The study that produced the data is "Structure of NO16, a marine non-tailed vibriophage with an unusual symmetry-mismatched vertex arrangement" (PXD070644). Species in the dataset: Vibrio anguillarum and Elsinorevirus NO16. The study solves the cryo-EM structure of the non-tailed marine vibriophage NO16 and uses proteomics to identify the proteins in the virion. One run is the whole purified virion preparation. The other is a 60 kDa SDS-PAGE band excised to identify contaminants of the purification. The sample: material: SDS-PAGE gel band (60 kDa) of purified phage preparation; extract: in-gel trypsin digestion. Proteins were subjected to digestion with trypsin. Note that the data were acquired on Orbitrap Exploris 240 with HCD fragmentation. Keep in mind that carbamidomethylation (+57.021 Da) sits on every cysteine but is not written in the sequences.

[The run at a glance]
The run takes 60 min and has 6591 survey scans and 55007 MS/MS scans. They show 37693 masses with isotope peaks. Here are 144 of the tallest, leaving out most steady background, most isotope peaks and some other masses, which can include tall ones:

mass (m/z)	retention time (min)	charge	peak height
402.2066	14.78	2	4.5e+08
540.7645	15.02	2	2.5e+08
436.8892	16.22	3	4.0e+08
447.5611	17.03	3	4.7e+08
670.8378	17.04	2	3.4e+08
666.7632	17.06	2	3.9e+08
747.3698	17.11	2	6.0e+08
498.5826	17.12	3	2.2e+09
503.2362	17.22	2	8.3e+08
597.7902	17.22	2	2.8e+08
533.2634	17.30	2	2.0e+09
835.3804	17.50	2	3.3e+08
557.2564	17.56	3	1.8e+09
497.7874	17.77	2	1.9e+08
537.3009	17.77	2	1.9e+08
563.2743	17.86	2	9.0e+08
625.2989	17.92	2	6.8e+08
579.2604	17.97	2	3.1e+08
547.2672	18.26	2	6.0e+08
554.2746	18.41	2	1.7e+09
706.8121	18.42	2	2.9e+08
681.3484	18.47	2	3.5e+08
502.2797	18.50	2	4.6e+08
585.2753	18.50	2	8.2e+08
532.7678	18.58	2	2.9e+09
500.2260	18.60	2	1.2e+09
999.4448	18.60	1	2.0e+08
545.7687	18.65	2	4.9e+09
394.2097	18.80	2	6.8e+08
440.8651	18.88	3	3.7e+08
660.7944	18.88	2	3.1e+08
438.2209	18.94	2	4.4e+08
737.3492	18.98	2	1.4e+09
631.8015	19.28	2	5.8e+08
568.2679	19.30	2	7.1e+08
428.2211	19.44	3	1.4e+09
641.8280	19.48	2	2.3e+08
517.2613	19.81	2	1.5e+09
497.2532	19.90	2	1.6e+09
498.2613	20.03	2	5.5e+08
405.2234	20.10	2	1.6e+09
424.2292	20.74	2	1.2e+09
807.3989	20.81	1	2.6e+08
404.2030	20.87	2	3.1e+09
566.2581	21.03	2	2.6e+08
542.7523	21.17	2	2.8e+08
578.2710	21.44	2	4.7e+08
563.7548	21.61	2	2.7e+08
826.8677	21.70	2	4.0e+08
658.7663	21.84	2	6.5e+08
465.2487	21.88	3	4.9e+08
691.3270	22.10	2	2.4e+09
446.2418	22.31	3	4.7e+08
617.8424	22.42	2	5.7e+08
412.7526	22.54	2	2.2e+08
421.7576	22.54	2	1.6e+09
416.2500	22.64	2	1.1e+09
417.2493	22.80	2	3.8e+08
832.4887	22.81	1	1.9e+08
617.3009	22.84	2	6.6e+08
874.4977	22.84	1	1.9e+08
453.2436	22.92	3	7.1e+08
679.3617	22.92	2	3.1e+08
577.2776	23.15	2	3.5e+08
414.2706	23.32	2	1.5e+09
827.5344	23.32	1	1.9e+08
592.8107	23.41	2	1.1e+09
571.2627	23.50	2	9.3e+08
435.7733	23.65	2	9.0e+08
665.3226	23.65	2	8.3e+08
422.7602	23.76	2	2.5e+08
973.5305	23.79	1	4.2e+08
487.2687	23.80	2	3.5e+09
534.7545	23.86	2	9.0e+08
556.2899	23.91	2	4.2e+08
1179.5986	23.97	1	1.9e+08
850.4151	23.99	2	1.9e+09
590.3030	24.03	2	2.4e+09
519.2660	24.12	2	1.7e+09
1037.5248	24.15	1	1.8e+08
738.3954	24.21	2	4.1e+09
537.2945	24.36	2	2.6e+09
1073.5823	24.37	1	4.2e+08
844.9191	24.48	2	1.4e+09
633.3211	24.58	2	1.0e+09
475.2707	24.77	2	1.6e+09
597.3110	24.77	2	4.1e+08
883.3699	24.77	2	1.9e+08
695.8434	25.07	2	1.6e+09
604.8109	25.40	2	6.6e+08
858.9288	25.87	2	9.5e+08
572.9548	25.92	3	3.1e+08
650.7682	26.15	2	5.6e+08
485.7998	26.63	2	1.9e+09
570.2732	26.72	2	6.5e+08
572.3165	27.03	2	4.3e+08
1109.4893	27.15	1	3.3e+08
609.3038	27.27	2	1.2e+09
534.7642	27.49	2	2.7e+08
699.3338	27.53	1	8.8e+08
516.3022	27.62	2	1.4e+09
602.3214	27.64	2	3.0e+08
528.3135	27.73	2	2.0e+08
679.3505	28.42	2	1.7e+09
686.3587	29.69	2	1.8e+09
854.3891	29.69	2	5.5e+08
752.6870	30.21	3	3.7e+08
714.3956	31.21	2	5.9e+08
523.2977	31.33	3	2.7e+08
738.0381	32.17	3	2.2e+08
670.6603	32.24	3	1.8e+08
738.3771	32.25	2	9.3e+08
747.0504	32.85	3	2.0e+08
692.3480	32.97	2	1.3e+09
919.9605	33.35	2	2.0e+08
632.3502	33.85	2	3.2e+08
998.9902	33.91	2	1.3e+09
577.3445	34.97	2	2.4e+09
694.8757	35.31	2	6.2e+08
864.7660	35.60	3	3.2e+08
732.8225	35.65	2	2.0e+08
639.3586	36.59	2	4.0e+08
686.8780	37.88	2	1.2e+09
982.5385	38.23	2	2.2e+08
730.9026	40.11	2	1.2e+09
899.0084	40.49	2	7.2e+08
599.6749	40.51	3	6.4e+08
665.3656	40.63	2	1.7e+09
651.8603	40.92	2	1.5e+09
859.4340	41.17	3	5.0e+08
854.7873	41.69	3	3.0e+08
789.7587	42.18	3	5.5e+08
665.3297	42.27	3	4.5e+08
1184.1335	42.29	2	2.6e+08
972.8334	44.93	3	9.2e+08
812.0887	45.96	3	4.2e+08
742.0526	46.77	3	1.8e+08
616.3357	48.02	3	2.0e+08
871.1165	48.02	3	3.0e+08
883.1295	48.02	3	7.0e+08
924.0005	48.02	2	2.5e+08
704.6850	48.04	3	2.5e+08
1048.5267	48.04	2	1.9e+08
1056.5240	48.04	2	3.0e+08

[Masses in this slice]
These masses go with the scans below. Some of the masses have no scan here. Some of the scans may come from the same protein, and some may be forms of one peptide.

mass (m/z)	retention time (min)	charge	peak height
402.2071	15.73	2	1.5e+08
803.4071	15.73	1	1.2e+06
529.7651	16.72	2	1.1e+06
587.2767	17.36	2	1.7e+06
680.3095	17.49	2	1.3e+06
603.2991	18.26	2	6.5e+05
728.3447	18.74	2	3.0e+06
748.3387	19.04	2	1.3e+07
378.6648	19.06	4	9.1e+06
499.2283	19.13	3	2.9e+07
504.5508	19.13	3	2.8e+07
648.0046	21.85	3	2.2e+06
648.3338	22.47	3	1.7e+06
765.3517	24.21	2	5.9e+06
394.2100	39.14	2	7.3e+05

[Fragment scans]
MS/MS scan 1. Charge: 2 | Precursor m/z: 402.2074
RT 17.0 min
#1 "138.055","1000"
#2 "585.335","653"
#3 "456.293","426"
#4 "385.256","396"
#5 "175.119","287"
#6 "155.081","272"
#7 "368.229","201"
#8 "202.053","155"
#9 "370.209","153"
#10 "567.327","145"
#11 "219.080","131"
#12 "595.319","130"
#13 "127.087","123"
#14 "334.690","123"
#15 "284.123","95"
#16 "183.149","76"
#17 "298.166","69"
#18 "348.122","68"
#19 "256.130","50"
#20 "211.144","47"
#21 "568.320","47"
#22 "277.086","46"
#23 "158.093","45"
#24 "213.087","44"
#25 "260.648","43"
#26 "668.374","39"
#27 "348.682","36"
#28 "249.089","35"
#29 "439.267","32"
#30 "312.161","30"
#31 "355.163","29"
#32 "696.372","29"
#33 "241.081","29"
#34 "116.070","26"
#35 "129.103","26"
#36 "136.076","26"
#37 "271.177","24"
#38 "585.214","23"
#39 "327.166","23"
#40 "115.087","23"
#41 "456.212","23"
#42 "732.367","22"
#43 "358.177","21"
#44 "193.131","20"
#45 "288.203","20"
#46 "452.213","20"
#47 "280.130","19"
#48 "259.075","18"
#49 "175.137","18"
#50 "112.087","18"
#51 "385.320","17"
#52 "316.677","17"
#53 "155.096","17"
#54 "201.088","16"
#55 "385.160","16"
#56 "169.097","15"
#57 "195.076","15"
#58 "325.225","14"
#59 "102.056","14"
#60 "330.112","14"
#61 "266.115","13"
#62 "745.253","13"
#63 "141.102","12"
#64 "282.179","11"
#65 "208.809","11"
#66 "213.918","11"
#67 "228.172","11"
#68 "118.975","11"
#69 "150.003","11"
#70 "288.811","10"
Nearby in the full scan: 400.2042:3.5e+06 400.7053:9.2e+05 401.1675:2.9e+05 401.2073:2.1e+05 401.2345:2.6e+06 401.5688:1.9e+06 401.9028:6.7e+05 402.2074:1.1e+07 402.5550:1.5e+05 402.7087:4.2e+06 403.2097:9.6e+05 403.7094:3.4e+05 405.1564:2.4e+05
Matched peaks: 175.119 y(1) +R, 288.203 y(2) +I, 385.256 y(3) +P, 456.293 y(4) +A, 585.335 y(5) +E, 732.367 y(6) +M[+15.9949], 219.080 b(2) +AM[+15.9949], 348.122 b(3) +E, 158.093 y(1)-NH3, 271.177 y(2)-NH3, 368.229 y(3)-NH3, 439.267 y(4)-NH3, 567.327 y(5)-H2O, 668.374 y(6)-CH4SO, 358.177 y(6)-NH3 2+, 155.081 b(2)-CH4SO, 284.123 b(3)-CH4SO, 330.112 b(3)-H2O, 355.163 b(4)-CH4SO, 452.213 b(5)-CH4SO, 370.209 precursor-CH4SO 2+, 141.102 int AP-CO, 169.097 int AP, 183.149 int PI-CO, 201.088 int EA, 211.144 int PI, 249.089 int M[+15.9949]E-CO, 259.075 int M[+15.9949]E-H2O, 277.086 int M[+15.9949]E, 282.179 int API, 102.056 E immonium, 112.087 R-NH3 immonium
Candidates:
1) AM[+15.9949]EAPIR	almost certain
From: Chaperonin GroEL (groL, A0ABD4KMS5)

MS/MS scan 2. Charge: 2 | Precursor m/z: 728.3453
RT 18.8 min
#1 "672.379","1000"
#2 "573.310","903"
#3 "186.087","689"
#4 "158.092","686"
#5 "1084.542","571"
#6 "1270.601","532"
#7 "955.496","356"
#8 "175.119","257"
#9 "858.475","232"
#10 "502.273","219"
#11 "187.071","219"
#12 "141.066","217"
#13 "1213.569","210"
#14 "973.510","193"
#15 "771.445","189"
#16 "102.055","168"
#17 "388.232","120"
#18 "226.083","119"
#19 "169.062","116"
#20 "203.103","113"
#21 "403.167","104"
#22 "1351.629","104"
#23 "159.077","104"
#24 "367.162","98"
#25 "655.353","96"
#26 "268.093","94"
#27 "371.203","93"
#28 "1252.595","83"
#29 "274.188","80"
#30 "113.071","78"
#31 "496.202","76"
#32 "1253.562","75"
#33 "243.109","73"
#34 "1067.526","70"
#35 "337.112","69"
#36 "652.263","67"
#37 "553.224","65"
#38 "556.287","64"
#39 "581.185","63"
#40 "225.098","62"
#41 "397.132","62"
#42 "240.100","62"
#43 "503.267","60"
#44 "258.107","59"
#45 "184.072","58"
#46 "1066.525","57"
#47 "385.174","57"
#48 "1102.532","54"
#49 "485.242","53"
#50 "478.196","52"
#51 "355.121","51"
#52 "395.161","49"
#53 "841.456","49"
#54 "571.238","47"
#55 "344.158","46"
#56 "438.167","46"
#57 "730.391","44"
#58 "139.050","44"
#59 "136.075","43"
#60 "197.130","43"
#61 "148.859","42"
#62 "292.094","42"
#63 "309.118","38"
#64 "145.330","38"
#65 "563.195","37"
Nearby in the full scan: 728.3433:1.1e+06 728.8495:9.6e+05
Matched peaks: -
Candidates: no reliable match

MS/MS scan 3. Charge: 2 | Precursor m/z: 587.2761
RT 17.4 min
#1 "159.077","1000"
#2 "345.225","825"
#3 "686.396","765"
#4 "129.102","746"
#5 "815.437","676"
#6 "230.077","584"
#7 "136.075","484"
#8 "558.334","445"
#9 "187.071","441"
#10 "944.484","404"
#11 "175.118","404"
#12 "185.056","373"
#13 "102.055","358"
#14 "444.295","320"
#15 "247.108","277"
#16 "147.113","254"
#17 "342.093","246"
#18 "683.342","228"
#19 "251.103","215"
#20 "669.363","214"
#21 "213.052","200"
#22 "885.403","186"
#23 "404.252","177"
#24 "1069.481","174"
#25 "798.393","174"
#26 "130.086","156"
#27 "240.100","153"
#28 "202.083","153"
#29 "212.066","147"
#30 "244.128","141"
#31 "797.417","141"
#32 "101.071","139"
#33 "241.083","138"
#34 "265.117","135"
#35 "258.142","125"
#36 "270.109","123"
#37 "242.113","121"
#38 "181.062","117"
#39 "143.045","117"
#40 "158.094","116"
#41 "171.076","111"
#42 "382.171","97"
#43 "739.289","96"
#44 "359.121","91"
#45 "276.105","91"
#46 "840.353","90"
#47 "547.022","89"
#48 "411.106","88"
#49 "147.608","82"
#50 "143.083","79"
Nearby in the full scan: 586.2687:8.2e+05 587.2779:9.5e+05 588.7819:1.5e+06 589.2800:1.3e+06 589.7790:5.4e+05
Matched peaks: 175.118 y(1) +R, 345.225 y(3) +GI, 444.295 y(4) +V, 558.334 y(5) +N, 686.396 y(6) +Q, 815.437 y(7) +E, 944.484 y(8) +E, 230.077 b(2) +DN, 359.121 b(3) +E, 158.094 y(1)-NH3, 669.363 y(6)-NH3, 797.417 y(7)-H2O, 212.066 b(2)-H2O, 213.052 b(2)-NH3, 342.093 b(3)-NH3, 202.083 a(2), 101.071 Q immonium, 102.055 E immonium
Candidates:
1) DNEEQNVGIR	almost certain
From: Chaperonin GroEL (groL, A0ABD4KMS5)

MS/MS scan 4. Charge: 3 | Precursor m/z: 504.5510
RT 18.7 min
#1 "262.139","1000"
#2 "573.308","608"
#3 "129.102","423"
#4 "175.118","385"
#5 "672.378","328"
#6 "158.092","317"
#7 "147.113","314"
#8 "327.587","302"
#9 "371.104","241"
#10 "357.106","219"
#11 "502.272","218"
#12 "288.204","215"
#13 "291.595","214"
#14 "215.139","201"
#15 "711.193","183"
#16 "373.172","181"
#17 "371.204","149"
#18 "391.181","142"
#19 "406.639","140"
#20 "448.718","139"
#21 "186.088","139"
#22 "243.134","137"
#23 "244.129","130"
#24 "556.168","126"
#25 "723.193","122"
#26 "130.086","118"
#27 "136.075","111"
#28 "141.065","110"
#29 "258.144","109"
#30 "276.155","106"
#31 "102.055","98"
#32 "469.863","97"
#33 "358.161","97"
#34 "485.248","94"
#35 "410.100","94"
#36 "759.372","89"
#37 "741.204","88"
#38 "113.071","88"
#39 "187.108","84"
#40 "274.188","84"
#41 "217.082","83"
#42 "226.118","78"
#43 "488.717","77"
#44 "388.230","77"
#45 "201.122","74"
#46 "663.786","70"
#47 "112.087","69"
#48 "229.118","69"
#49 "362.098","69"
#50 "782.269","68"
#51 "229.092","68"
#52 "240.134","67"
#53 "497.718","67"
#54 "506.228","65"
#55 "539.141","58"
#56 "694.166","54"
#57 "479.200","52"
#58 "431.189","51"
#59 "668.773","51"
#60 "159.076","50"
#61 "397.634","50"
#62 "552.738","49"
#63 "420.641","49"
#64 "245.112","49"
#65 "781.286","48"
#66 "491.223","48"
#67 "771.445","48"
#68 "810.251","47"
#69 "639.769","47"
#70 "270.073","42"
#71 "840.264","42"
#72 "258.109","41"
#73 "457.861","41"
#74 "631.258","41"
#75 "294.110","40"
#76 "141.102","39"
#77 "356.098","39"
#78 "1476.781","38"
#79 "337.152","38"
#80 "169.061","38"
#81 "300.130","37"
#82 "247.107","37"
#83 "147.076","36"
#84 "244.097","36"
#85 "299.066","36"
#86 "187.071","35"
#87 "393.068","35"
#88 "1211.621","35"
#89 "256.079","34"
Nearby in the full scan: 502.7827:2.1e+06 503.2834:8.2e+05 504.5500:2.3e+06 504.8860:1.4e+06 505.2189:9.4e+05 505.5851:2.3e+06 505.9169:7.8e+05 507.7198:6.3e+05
Matched peaks: 175.118 y(1) +R, 274.188 y(2) +V, 388.230 y(3) +N, 502.272 y(4) +N, 573.308 y(5) +A, 672.378 y(6) +V, 771.445 y(7) +V, 663.786 y(12) 2+, 186.088 b(2) +NA, 410.100 b(4) +GE[+37.9469], 539.141 b(5) +E, 741.204 b(7) +DS, 840.264 b(8) +V, 371.204 y(3)-NH3, 485.248 y(4)-NH3, 169.061 b(2)-NH3, 393.068 b(4)-NH3, 723.193 b(7)-H2O, 158.092 a(2), 300.130 int ANN, 102.055 E immonium, 112.087 R-NH3 immonium
Candidates:
1) NAGEEDSVVANNVR + a calcium ion in place of two protons (+37.947 Da) (site open)	highly likely
From: Chaperonin GroEL (groL, A0ABD4KMS5)

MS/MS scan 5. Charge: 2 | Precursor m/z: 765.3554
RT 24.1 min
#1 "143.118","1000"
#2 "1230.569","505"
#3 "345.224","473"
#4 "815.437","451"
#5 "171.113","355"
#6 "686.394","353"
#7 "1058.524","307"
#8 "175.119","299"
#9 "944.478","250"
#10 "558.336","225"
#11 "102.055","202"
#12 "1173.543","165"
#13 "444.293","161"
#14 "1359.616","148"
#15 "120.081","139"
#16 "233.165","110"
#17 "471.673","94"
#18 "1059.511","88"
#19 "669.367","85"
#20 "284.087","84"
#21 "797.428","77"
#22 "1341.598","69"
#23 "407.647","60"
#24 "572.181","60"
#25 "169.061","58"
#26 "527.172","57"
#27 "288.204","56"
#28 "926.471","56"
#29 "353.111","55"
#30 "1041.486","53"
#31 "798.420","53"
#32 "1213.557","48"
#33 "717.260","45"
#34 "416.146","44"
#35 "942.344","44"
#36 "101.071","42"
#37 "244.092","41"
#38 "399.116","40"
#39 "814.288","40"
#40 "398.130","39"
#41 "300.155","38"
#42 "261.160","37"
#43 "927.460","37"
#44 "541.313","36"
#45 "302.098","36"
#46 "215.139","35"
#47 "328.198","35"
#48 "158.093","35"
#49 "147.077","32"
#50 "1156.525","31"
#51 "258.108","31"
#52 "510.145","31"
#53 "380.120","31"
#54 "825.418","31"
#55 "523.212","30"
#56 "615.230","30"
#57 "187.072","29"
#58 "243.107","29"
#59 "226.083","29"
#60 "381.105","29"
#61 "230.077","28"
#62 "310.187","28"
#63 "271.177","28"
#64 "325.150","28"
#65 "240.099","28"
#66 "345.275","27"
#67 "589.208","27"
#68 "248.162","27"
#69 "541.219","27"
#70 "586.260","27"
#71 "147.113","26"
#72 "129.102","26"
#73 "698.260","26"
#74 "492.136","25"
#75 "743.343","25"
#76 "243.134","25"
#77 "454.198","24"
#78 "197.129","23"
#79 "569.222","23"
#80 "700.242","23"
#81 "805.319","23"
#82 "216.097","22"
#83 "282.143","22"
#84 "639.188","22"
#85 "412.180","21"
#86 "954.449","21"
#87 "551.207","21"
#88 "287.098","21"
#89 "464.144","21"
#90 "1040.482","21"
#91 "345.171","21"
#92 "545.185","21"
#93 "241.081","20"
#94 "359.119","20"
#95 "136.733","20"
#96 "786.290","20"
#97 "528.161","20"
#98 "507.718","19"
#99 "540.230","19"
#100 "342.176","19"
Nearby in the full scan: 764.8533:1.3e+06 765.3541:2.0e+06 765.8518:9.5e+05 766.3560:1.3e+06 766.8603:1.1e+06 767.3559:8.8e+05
Compared with scan 3, the neutral mass is about 356.16 Da heavier. The peaks in common include scan 3's y(1), y(3), y(4), y(5), y(6), y(7) and y(8).
Matched peaks: 175.119 y(1) +R, 288.204 y(2) +I, 345.224 y(3) +G, 444.293 y(4) +V, 558.336 y(5) +N, 686.394 y(6) +Q, 815.437 y(7) +E, 944.478 y(8) +E, 1058.524 y(9) +N, 1173.543 y(10) +D, 1230.569 y(11) +G, 1359.616 y(12) +E, 171.113 b(2) +GL, 300.155 b(3) +E, 158.093 y(1)-NH3, 271.177 y(2)-NH3, 328.198 y(3)-NH3, 541.313 y(5)-NH3, 669.367 y(6)-NH3, 797.428 y(7)-H2O, 926.471 y(8)-H2O, 927.460 y(8)-NH3, 1041.486 y(9)-NH3, 1156.525 y(10)-NH3, 1341.598 y(12)-H2O, 282.143 b(3)-H2O, 454.198 b(5)-H2O, 569.222 b(6)-NH3, 698.260 b(7)-NH3, 143.118 a(2), 169.061 int EG-H2O, 187.072 int EG, 215.139 int LE-CO, 216.097 int NE-CO, 226.083 int NE-H2O, 230.077 int DN, 240.099 int EQ-H2O, 243.107 int QN, 243.134 int LE, 244.092 int NE, 258.108 int EQ, 284.087 int EGD-H2O, 287.098 int GDN, 302.098 int EGD, 342.176 int QNV, 359.119 int DNE, 101.071 Q immonium, 102.055 E immonium
Candidates:
1) GLEGDNEEQNVGIR	highly likely
From: Chaperonin GroEL (groL, A0ABD4KMS5)

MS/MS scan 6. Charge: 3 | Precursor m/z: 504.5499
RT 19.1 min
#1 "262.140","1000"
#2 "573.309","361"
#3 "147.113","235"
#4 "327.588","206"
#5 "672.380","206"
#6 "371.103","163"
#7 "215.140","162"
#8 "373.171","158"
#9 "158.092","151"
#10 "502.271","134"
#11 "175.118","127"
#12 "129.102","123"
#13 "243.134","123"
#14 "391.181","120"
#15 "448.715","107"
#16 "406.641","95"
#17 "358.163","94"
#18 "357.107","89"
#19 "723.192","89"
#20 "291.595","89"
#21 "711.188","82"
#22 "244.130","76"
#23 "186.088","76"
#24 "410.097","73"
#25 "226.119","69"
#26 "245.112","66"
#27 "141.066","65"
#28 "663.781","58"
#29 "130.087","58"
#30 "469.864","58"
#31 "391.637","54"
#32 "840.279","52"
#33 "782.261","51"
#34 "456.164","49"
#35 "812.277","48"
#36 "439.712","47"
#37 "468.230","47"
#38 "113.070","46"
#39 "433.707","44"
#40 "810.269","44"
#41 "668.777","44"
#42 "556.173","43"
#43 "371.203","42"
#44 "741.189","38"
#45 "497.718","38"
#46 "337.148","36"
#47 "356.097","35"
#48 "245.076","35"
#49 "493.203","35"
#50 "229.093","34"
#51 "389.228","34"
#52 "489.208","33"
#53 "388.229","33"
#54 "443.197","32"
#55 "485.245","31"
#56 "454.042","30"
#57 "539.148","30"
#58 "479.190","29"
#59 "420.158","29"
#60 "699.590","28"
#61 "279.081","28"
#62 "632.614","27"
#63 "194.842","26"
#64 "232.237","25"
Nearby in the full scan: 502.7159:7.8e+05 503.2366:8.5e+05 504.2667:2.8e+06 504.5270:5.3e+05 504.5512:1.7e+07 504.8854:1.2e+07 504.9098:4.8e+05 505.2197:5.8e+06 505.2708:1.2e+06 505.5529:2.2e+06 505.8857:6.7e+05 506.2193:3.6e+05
The same precursor as scan 4 and at about the same time. Shared peaks include that scan's b(7), b(8), y(1), y(3), y(4), y(5), y(6) and y(12) 2+.
Matched peaks: 175.118 y(1) +R, 388.229 y(3) +NV, 502.271 y(4) +N, 573.309 y(5) +A, 672.380 y(6) +V, 663.781 y(12) 2+, 186.088 b(2) +NA, 410.097 b(4) +GE[+37.9469], 539.148 b(5) +E, 741.189 b(7) +DS, 840.279 b(8) +V, 371.203 y(3)-NH3, 485.245 y(4)-NH3, 723.192 b(7)-H2O, 158.092 a(2)
Candidates:
1) NAGEEDSVVANNVR + a calcium ion in place of two protons (+37.947 Da) (site open)	highly likely
From: Chaperonin GroEL (groL, A0ABD4KMS5)

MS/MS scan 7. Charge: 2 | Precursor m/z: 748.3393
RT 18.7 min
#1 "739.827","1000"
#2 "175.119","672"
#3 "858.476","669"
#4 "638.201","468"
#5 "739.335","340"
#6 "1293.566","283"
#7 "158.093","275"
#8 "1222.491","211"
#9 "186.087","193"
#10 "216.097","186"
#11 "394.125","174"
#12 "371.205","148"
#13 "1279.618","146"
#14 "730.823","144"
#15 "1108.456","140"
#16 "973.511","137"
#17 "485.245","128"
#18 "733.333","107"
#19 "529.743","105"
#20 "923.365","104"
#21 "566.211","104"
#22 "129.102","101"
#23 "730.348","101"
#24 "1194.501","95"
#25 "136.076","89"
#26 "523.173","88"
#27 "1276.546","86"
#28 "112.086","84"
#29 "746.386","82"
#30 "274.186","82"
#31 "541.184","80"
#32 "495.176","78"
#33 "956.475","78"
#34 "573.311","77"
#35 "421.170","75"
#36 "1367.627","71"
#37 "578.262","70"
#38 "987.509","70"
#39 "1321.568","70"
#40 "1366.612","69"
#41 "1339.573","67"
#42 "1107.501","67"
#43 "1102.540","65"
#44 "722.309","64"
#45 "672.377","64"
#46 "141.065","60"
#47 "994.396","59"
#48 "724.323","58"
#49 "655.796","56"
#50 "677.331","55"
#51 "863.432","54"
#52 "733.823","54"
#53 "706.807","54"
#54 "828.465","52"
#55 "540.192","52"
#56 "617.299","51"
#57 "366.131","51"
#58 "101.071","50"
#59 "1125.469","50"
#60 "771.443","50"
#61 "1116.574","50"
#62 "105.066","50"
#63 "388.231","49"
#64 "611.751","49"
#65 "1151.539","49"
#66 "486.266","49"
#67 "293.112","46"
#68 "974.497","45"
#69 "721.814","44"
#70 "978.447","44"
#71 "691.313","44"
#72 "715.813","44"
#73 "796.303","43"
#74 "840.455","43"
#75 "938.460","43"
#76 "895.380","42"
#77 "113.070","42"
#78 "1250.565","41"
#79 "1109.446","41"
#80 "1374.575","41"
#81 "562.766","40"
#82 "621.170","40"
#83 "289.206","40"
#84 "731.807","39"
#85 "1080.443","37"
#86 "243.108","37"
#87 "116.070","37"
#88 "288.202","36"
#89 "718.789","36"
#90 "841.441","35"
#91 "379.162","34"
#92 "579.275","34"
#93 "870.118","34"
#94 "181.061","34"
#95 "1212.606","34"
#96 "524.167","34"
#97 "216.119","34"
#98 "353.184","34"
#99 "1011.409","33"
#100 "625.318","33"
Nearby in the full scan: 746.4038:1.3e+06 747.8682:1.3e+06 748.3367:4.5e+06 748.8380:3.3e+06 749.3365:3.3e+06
Relative to scan 6, this peptide measures about 15.96 Da lighter. Recurring here: scan 6's b(2), y(1), y(3), y(5) and y(6). Moved by the same mass, divided by the ion's charge: scan 6's b(5) to 523.173, y(12) 2+ to 655.796.
Matched peaks: 175.119 y(1) +R, 274.186 y(2) +V, 388.231 y(3) +N, 573.311 y(5) +AN, 672.377 y(6) +V, 771.443 y(7) +V, 858.476 y(8) +S, 973.511 y(9) +D, 1102.540 y(10) +E, 655.796 y(12) 2+ +GE[+21.9819], 691.313 y(13) 2+ +A, 186.087 b(2) +NA, 243.108 b(3) +G, 523.173 b(5) +E[+21.9819]E, 638.201 b(6) +D, 923.365 b(9) +SVV, 994.396 b(10) +A, 1108.456 b(11) +N, 1222.491 b(12) +N, 1321.568 b(13) +V, 371.205 y(3)-NH3, 485.245 y(4)-NH3, 840.455 y(8)-H2O, 841.441 y(8)-NH3, 956.475 y(9)-NH3, 1293.566 y(12)-NH3, 621.170 b(6)-NH3, 158.093 a(2), 495.176 a(5), 895.380 a(9), 1194.501 a(12), 739.335 precursor-H2O 2+, 739.827 precursor-NH3 2+, 112.086 R-NH3 immonium
Candidates:
1) NAGEEDSVVANNVR with a sodium ion in place of a proton (+21.982 Da); the site is not settled	highly likely
From: Chaperonin GroEL (groL, A0ABD4KMS5)

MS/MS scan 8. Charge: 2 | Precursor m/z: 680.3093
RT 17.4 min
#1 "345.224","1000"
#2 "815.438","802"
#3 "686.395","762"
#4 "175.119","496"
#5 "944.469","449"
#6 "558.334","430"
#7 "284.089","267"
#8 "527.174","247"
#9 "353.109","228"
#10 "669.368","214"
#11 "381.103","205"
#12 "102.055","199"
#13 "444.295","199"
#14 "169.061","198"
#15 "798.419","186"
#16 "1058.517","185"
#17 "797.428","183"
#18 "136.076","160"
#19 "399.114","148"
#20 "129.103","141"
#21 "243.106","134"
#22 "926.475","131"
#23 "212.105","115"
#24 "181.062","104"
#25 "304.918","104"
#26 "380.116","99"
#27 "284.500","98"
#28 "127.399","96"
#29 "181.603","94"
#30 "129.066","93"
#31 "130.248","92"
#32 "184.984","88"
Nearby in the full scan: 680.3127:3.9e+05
Relative to scan 5, the neutral mass is about 170.09 Da lighter. The peaks in common include that scan's y(1), y(3), y(4), y(5), y(6), y(7), y(8) and y(9).
Matched peaks: 175.119 y(1) +R, 345.224 y(3) +GI, 444.295 y(4) +V, 558.334 y(5) +N, 686.395 y(6) +Q, 815.438 y(7) +E, 944.469 y(8) +E, 1058.517 y(9) +N, 669.368 y(6)-NH3, 797.428 y(7)-H2O, 798.419 y(7)-NH3, 926.475 y(8)-H2O, 169.061 b(2)-H2O, 284.089 b(3)-H2O, 399.114 b(4)-NH3, 527.174 b(5)-H2O, 102.055 a(1), 243.106 int QN
Candidates:
1) EGDNEEQNVGIR	almost certain
From: Chaperonin GroEL (groL, A0ABD4KMS5)

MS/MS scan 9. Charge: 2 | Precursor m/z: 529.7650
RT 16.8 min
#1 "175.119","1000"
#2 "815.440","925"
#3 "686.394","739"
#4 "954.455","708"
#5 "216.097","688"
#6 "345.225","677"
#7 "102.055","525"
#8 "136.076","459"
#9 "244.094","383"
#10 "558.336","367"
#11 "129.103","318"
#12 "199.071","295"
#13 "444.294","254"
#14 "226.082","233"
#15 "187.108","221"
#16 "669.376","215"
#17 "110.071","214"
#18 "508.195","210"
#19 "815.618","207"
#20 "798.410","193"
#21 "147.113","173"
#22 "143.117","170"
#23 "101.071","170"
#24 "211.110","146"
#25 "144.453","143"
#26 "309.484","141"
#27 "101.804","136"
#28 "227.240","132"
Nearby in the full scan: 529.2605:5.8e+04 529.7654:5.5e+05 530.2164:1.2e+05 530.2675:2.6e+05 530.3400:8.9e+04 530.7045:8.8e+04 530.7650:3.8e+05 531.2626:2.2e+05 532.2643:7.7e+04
Relative to scan 3, this peptide measures about 115.02 Da lighter. Recurring here: that scan's y(1), y(3), y(4), y(5), y(6) and y(7). Shifted by that mass: scan 3's b(3) to 244.094 (b(2) here).
Matched peaks: 175.119 y(1) +R, 345.225 y(3) +GI, 444.294 y(4) +V, 558.336 y(5) +N, 686.394 y(6) +Q, 815.440 y(7) +E, 244.094 b(2) +NE, 798.410 y(7)-NH3, 226.082 b(2)-H2O, 216.097 a(2), 101.071 Q immonium, 102.055 E immonium
Candidates:
1) NEEQNVGIR	almost certain
From: Chaperonin GroEL (groL, A0ABD4KMS5)

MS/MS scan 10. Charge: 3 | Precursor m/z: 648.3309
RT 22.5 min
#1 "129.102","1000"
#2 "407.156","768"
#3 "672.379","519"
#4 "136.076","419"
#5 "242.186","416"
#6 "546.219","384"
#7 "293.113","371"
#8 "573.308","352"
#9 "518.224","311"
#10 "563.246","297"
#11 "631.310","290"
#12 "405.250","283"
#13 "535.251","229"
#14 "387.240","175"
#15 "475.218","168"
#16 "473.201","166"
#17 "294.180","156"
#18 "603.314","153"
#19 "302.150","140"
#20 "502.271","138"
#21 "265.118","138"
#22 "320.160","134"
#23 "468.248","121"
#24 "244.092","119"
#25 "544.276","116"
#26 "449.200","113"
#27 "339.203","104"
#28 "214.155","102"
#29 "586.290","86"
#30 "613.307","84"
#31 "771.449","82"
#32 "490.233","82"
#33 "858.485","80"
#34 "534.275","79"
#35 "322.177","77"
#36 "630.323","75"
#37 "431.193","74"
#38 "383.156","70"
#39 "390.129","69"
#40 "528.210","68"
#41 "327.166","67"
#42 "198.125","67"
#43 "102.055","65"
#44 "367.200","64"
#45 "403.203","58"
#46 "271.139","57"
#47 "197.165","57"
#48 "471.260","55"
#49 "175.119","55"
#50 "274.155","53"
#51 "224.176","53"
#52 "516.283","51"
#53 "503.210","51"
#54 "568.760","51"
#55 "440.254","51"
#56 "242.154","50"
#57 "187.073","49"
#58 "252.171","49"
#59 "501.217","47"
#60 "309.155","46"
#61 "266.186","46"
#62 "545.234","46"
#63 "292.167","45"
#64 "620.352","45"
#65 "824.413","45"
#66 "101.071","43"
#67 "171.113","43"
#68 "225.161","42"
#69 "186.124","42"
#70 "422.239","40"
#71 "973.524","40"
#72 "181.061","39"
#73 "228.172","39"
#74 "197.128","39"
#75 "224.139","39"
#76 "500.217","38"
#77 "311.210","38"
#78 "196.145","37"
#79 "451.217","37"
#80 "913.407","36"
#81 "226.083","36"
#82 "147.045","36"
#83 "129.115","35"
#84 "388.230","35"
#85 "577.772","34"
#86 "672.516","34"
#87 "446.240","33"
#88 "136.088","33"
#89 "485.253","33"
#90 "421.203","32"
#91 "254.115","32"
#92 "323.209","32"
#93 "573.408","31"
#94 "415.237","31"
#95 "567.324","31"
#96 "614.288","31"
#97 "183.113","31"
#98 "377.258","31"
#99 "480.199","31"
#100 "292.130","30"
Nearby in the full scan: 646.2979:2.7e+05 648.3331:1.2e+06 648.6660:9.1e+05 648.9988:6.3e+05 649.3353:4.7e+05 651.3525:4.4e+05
Relative to scan 4, the neutral mass is about 431.34 Da heavier. The peaks in common include that scan's y(1), y(3), y(4), y(5), y(6) and y(7).
Matched peaks: 175.119 y(1) +R, 388.230 y(3) +NV, 502.271 y(4) +N, 573.308 y(5) +A, 672.379 y(6) +V, 771.449 y(7) +V, 858.485 y(8) +S, 973.524 y(9) +D, 242.154 b(2) +QI, 485.253 y(4)-NH3, 224.139 b(2)-H2O, 323.209 b(3)-H2O, 567.324 b(5)-NH3, 824.413 b(8)-NH3, 577.772 b(11)-H2O 2+, 101.071 a(1), 214.155 a(2), 102.055 E immonium, 129.115 R immonium
Candidates:
1) QIVKN[+0.9840]AGEEDSVVANNVR	highly likely
From: Chaperonin GroEL (groL, A0ABD4KMS5)

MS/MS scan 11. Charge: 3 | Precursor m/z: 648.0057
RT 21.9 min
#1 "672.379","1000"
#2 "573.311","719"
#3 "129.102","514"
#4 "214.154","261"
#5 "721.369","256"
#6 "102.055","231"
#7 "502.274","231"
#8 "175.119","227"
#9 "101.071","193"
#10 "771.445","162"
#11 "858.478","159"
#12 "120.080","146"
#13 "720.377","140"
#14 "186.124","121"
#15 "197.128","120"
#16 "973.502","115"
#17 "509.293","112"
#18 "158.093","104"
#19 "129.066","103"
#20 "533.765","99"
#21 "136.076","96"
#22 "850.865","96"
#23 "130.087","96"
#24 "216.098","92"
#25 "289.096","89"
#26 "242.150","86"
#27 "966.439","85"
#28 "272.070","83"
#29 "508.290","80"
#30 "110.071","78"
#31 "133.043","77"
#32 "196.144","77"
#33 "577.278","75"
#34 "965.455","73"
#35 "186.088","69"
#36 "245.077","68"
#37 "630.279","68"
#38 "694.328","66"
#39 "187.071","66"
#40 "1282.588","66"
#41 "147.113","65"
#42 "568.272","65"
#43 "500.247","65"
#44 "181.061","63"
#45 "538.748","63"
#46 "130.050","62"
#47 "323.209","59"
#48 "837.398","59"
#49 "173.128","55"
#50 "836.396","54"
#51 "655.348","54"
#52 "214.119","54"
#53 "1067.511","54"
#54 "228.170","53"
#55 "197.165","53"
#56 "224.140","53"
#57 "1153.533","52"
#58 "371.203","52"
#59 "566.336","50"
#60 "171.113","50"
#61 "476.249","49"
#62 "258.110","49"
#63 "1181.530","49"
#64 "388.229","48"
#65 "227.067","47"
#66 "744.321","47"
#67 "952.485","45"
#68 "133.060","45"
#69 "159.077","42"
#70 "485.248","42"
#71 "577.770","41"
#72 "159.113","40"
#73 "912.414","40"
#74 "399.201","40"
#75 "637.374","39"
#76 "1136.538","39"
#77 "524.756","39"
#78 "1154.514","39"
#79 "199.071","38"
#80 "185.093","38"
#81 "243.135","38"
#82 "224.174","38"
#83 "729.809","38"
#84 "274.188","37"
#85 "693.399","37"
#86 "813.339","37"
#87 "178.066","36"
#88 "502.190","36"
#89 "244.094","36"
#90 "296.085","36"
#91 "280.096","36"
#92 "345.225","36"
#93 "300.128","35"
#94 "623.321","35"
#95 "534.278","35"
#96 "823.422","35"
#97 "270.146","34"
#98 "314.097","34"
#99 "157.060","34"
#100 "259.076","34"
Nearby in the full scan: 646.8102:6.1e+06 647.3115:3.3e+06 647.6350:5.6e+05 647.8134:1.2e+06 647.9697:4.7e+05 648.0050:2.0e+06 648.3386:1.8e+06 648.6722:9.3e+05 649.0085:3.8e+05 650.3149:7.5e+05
Relative to scan 10, this peptide measures about 0.98 Da lighter. Recurring here: that scan's y(1), y(3), y(4), y(5), y(6), y(7), y(8) and y(9).
Matched peaks: 175.119 y(1) +R, 274.188 y(2) +V, 388.229 y(3) +N, 502.274 y(4) +N, 573.311 y(5) +A, 672.379 y(6) +V, 771.445 y(7) +V, 858.478 y(8) +S, 973.502 y(9) +D, 242.150 b(2) +QI, 485.248 b(9) 2+, 158.093 y(1)-NH3, 371.203 y(3)-NH3, 655.348 y(6)-NH3, 224.140 b(2)-H2O, 323.209 b(3)-H2O, 566.336 b(5)-NH3, 637.374 b(6)-NH3, 693.399 b(7)-H2O, 823.422 b(8)-NH3, 952.485 b(9)-NH3, 476.249 b(9)-H2O 2+, 1067.511 b(10)-NH3, 533.765 b(10)-H2O 2+, 1153.533 b(11)-H2O, 1154.514 b(11)-NH3, 577.278 b(11)-H2O 2+, 577.770 b(11)-NH3 2+, 101.071 a(1), 214.154 a(2), 129.066 int AG, 159.077 int GE-CO, 171.113 int VA, 186.088 int NA, 186.124 int NV-CO, 187.071 int GE, 214.119 int NV, 227.067 int ED-H2O, 228.170 int VK, 245.077 int ED, 258.110 int AGE, 300.128 int ANN, 399.201 int VANN, 102.055 E immonium
Candidates:
1) QIVKNAGEEDSVVANNVR	almost certain
From: Chaperonin GroEL (groL, A0ABD4KMS5)

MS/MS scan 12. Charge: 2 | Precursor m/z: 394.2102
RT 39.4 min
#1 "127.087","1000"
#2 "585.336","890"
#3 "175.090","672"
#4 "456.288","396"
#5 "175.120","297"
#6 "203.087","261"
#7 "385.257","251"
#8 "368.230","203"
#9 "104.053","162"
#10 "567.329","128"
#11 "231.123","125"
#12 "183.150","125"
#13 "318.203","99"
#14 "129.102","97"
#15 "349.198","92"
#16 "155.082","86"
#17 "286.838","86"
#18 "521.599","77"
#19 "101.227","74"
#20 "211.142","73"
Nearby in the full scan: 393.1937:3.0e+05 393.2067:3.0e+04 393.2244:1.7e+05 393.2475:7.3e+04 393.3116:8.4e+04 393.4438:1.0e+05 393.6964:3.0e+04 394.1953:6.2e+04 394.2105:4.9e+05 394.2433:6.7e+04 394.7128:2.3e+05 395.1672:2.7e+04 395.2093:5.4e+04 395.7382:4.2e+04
Relative to scan 1, the neutral mass is about 15.99 Da lighter. Shared peaks include scan 1's y(1), y(3), y(4) and y(5). Moved by the same mass: scan 1's b(2) to 203.087.
Matched peaks: 175.120 y(1) +R, 385.257 y(3) +PI, 456.288 y(4) +A, 585.336 y(5) +E, 203.087 b(2) +AM, 368.230 y(3)-NH3, 567.329 y(5)-H2O, 175.090 a(2), 104.053 M immonium
Candidates:
1) AMEAPIR	almost certain
From: Chaperonin GroEL (groL, A0ABD4KMS5)

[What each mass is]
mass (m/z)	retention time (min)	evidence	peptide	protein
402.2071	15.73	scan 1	AM[+15.9949]EAPIR	groL
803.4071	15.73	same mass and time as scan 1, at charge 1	AM[+15.9949]EAPIR	groL
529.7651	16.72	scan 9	NEEQNVGIR	groL
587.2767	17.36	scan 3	DNEEQNVGIR	groL
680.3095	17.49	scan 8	EGDNEEQNVGIR	groL
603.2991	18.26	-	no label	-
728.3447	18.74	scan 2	no label	-
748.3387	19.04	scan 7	NAGEEDSVVANNVR plus a sodium ion in place of a proton (+21.982 Da), site not determined	groL
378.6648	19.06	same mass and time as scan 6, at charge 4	NAGEEDSVVANNVR and a calcium ion in place of two protons (+37.947 Da), position not fixed by the fragments	groL
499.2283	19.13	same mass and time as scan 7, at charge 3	NAGEEDSVVANNVR + a sodium ion in place of a proton (+21.982 Da) (site open)	groL
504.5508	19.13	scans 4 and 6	NAGEEDSVVANNVR, carrying a calcium ion in place of two protons (+37.947 Da) at an undetermined site	groL
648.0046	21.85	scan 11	QIVKNAGEEDSVVANNVR	groL
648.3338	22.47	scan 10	QIVKN[+0.9840]AGEEDSVVANNVR	groL
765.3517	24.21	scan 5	GLEGDNEEQNVGIR	groL
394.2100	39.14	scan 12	AMEAPIR	groL

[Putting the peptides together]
- Scans 1, 3, 4, 5, 6, 7, 8, 9, 10, 11 and 12: 7 peptides of Chaperonin GroEL (groL, A0ABD4KMS5). These scans cover residues 428-441 and 446-470 of its 544 residues.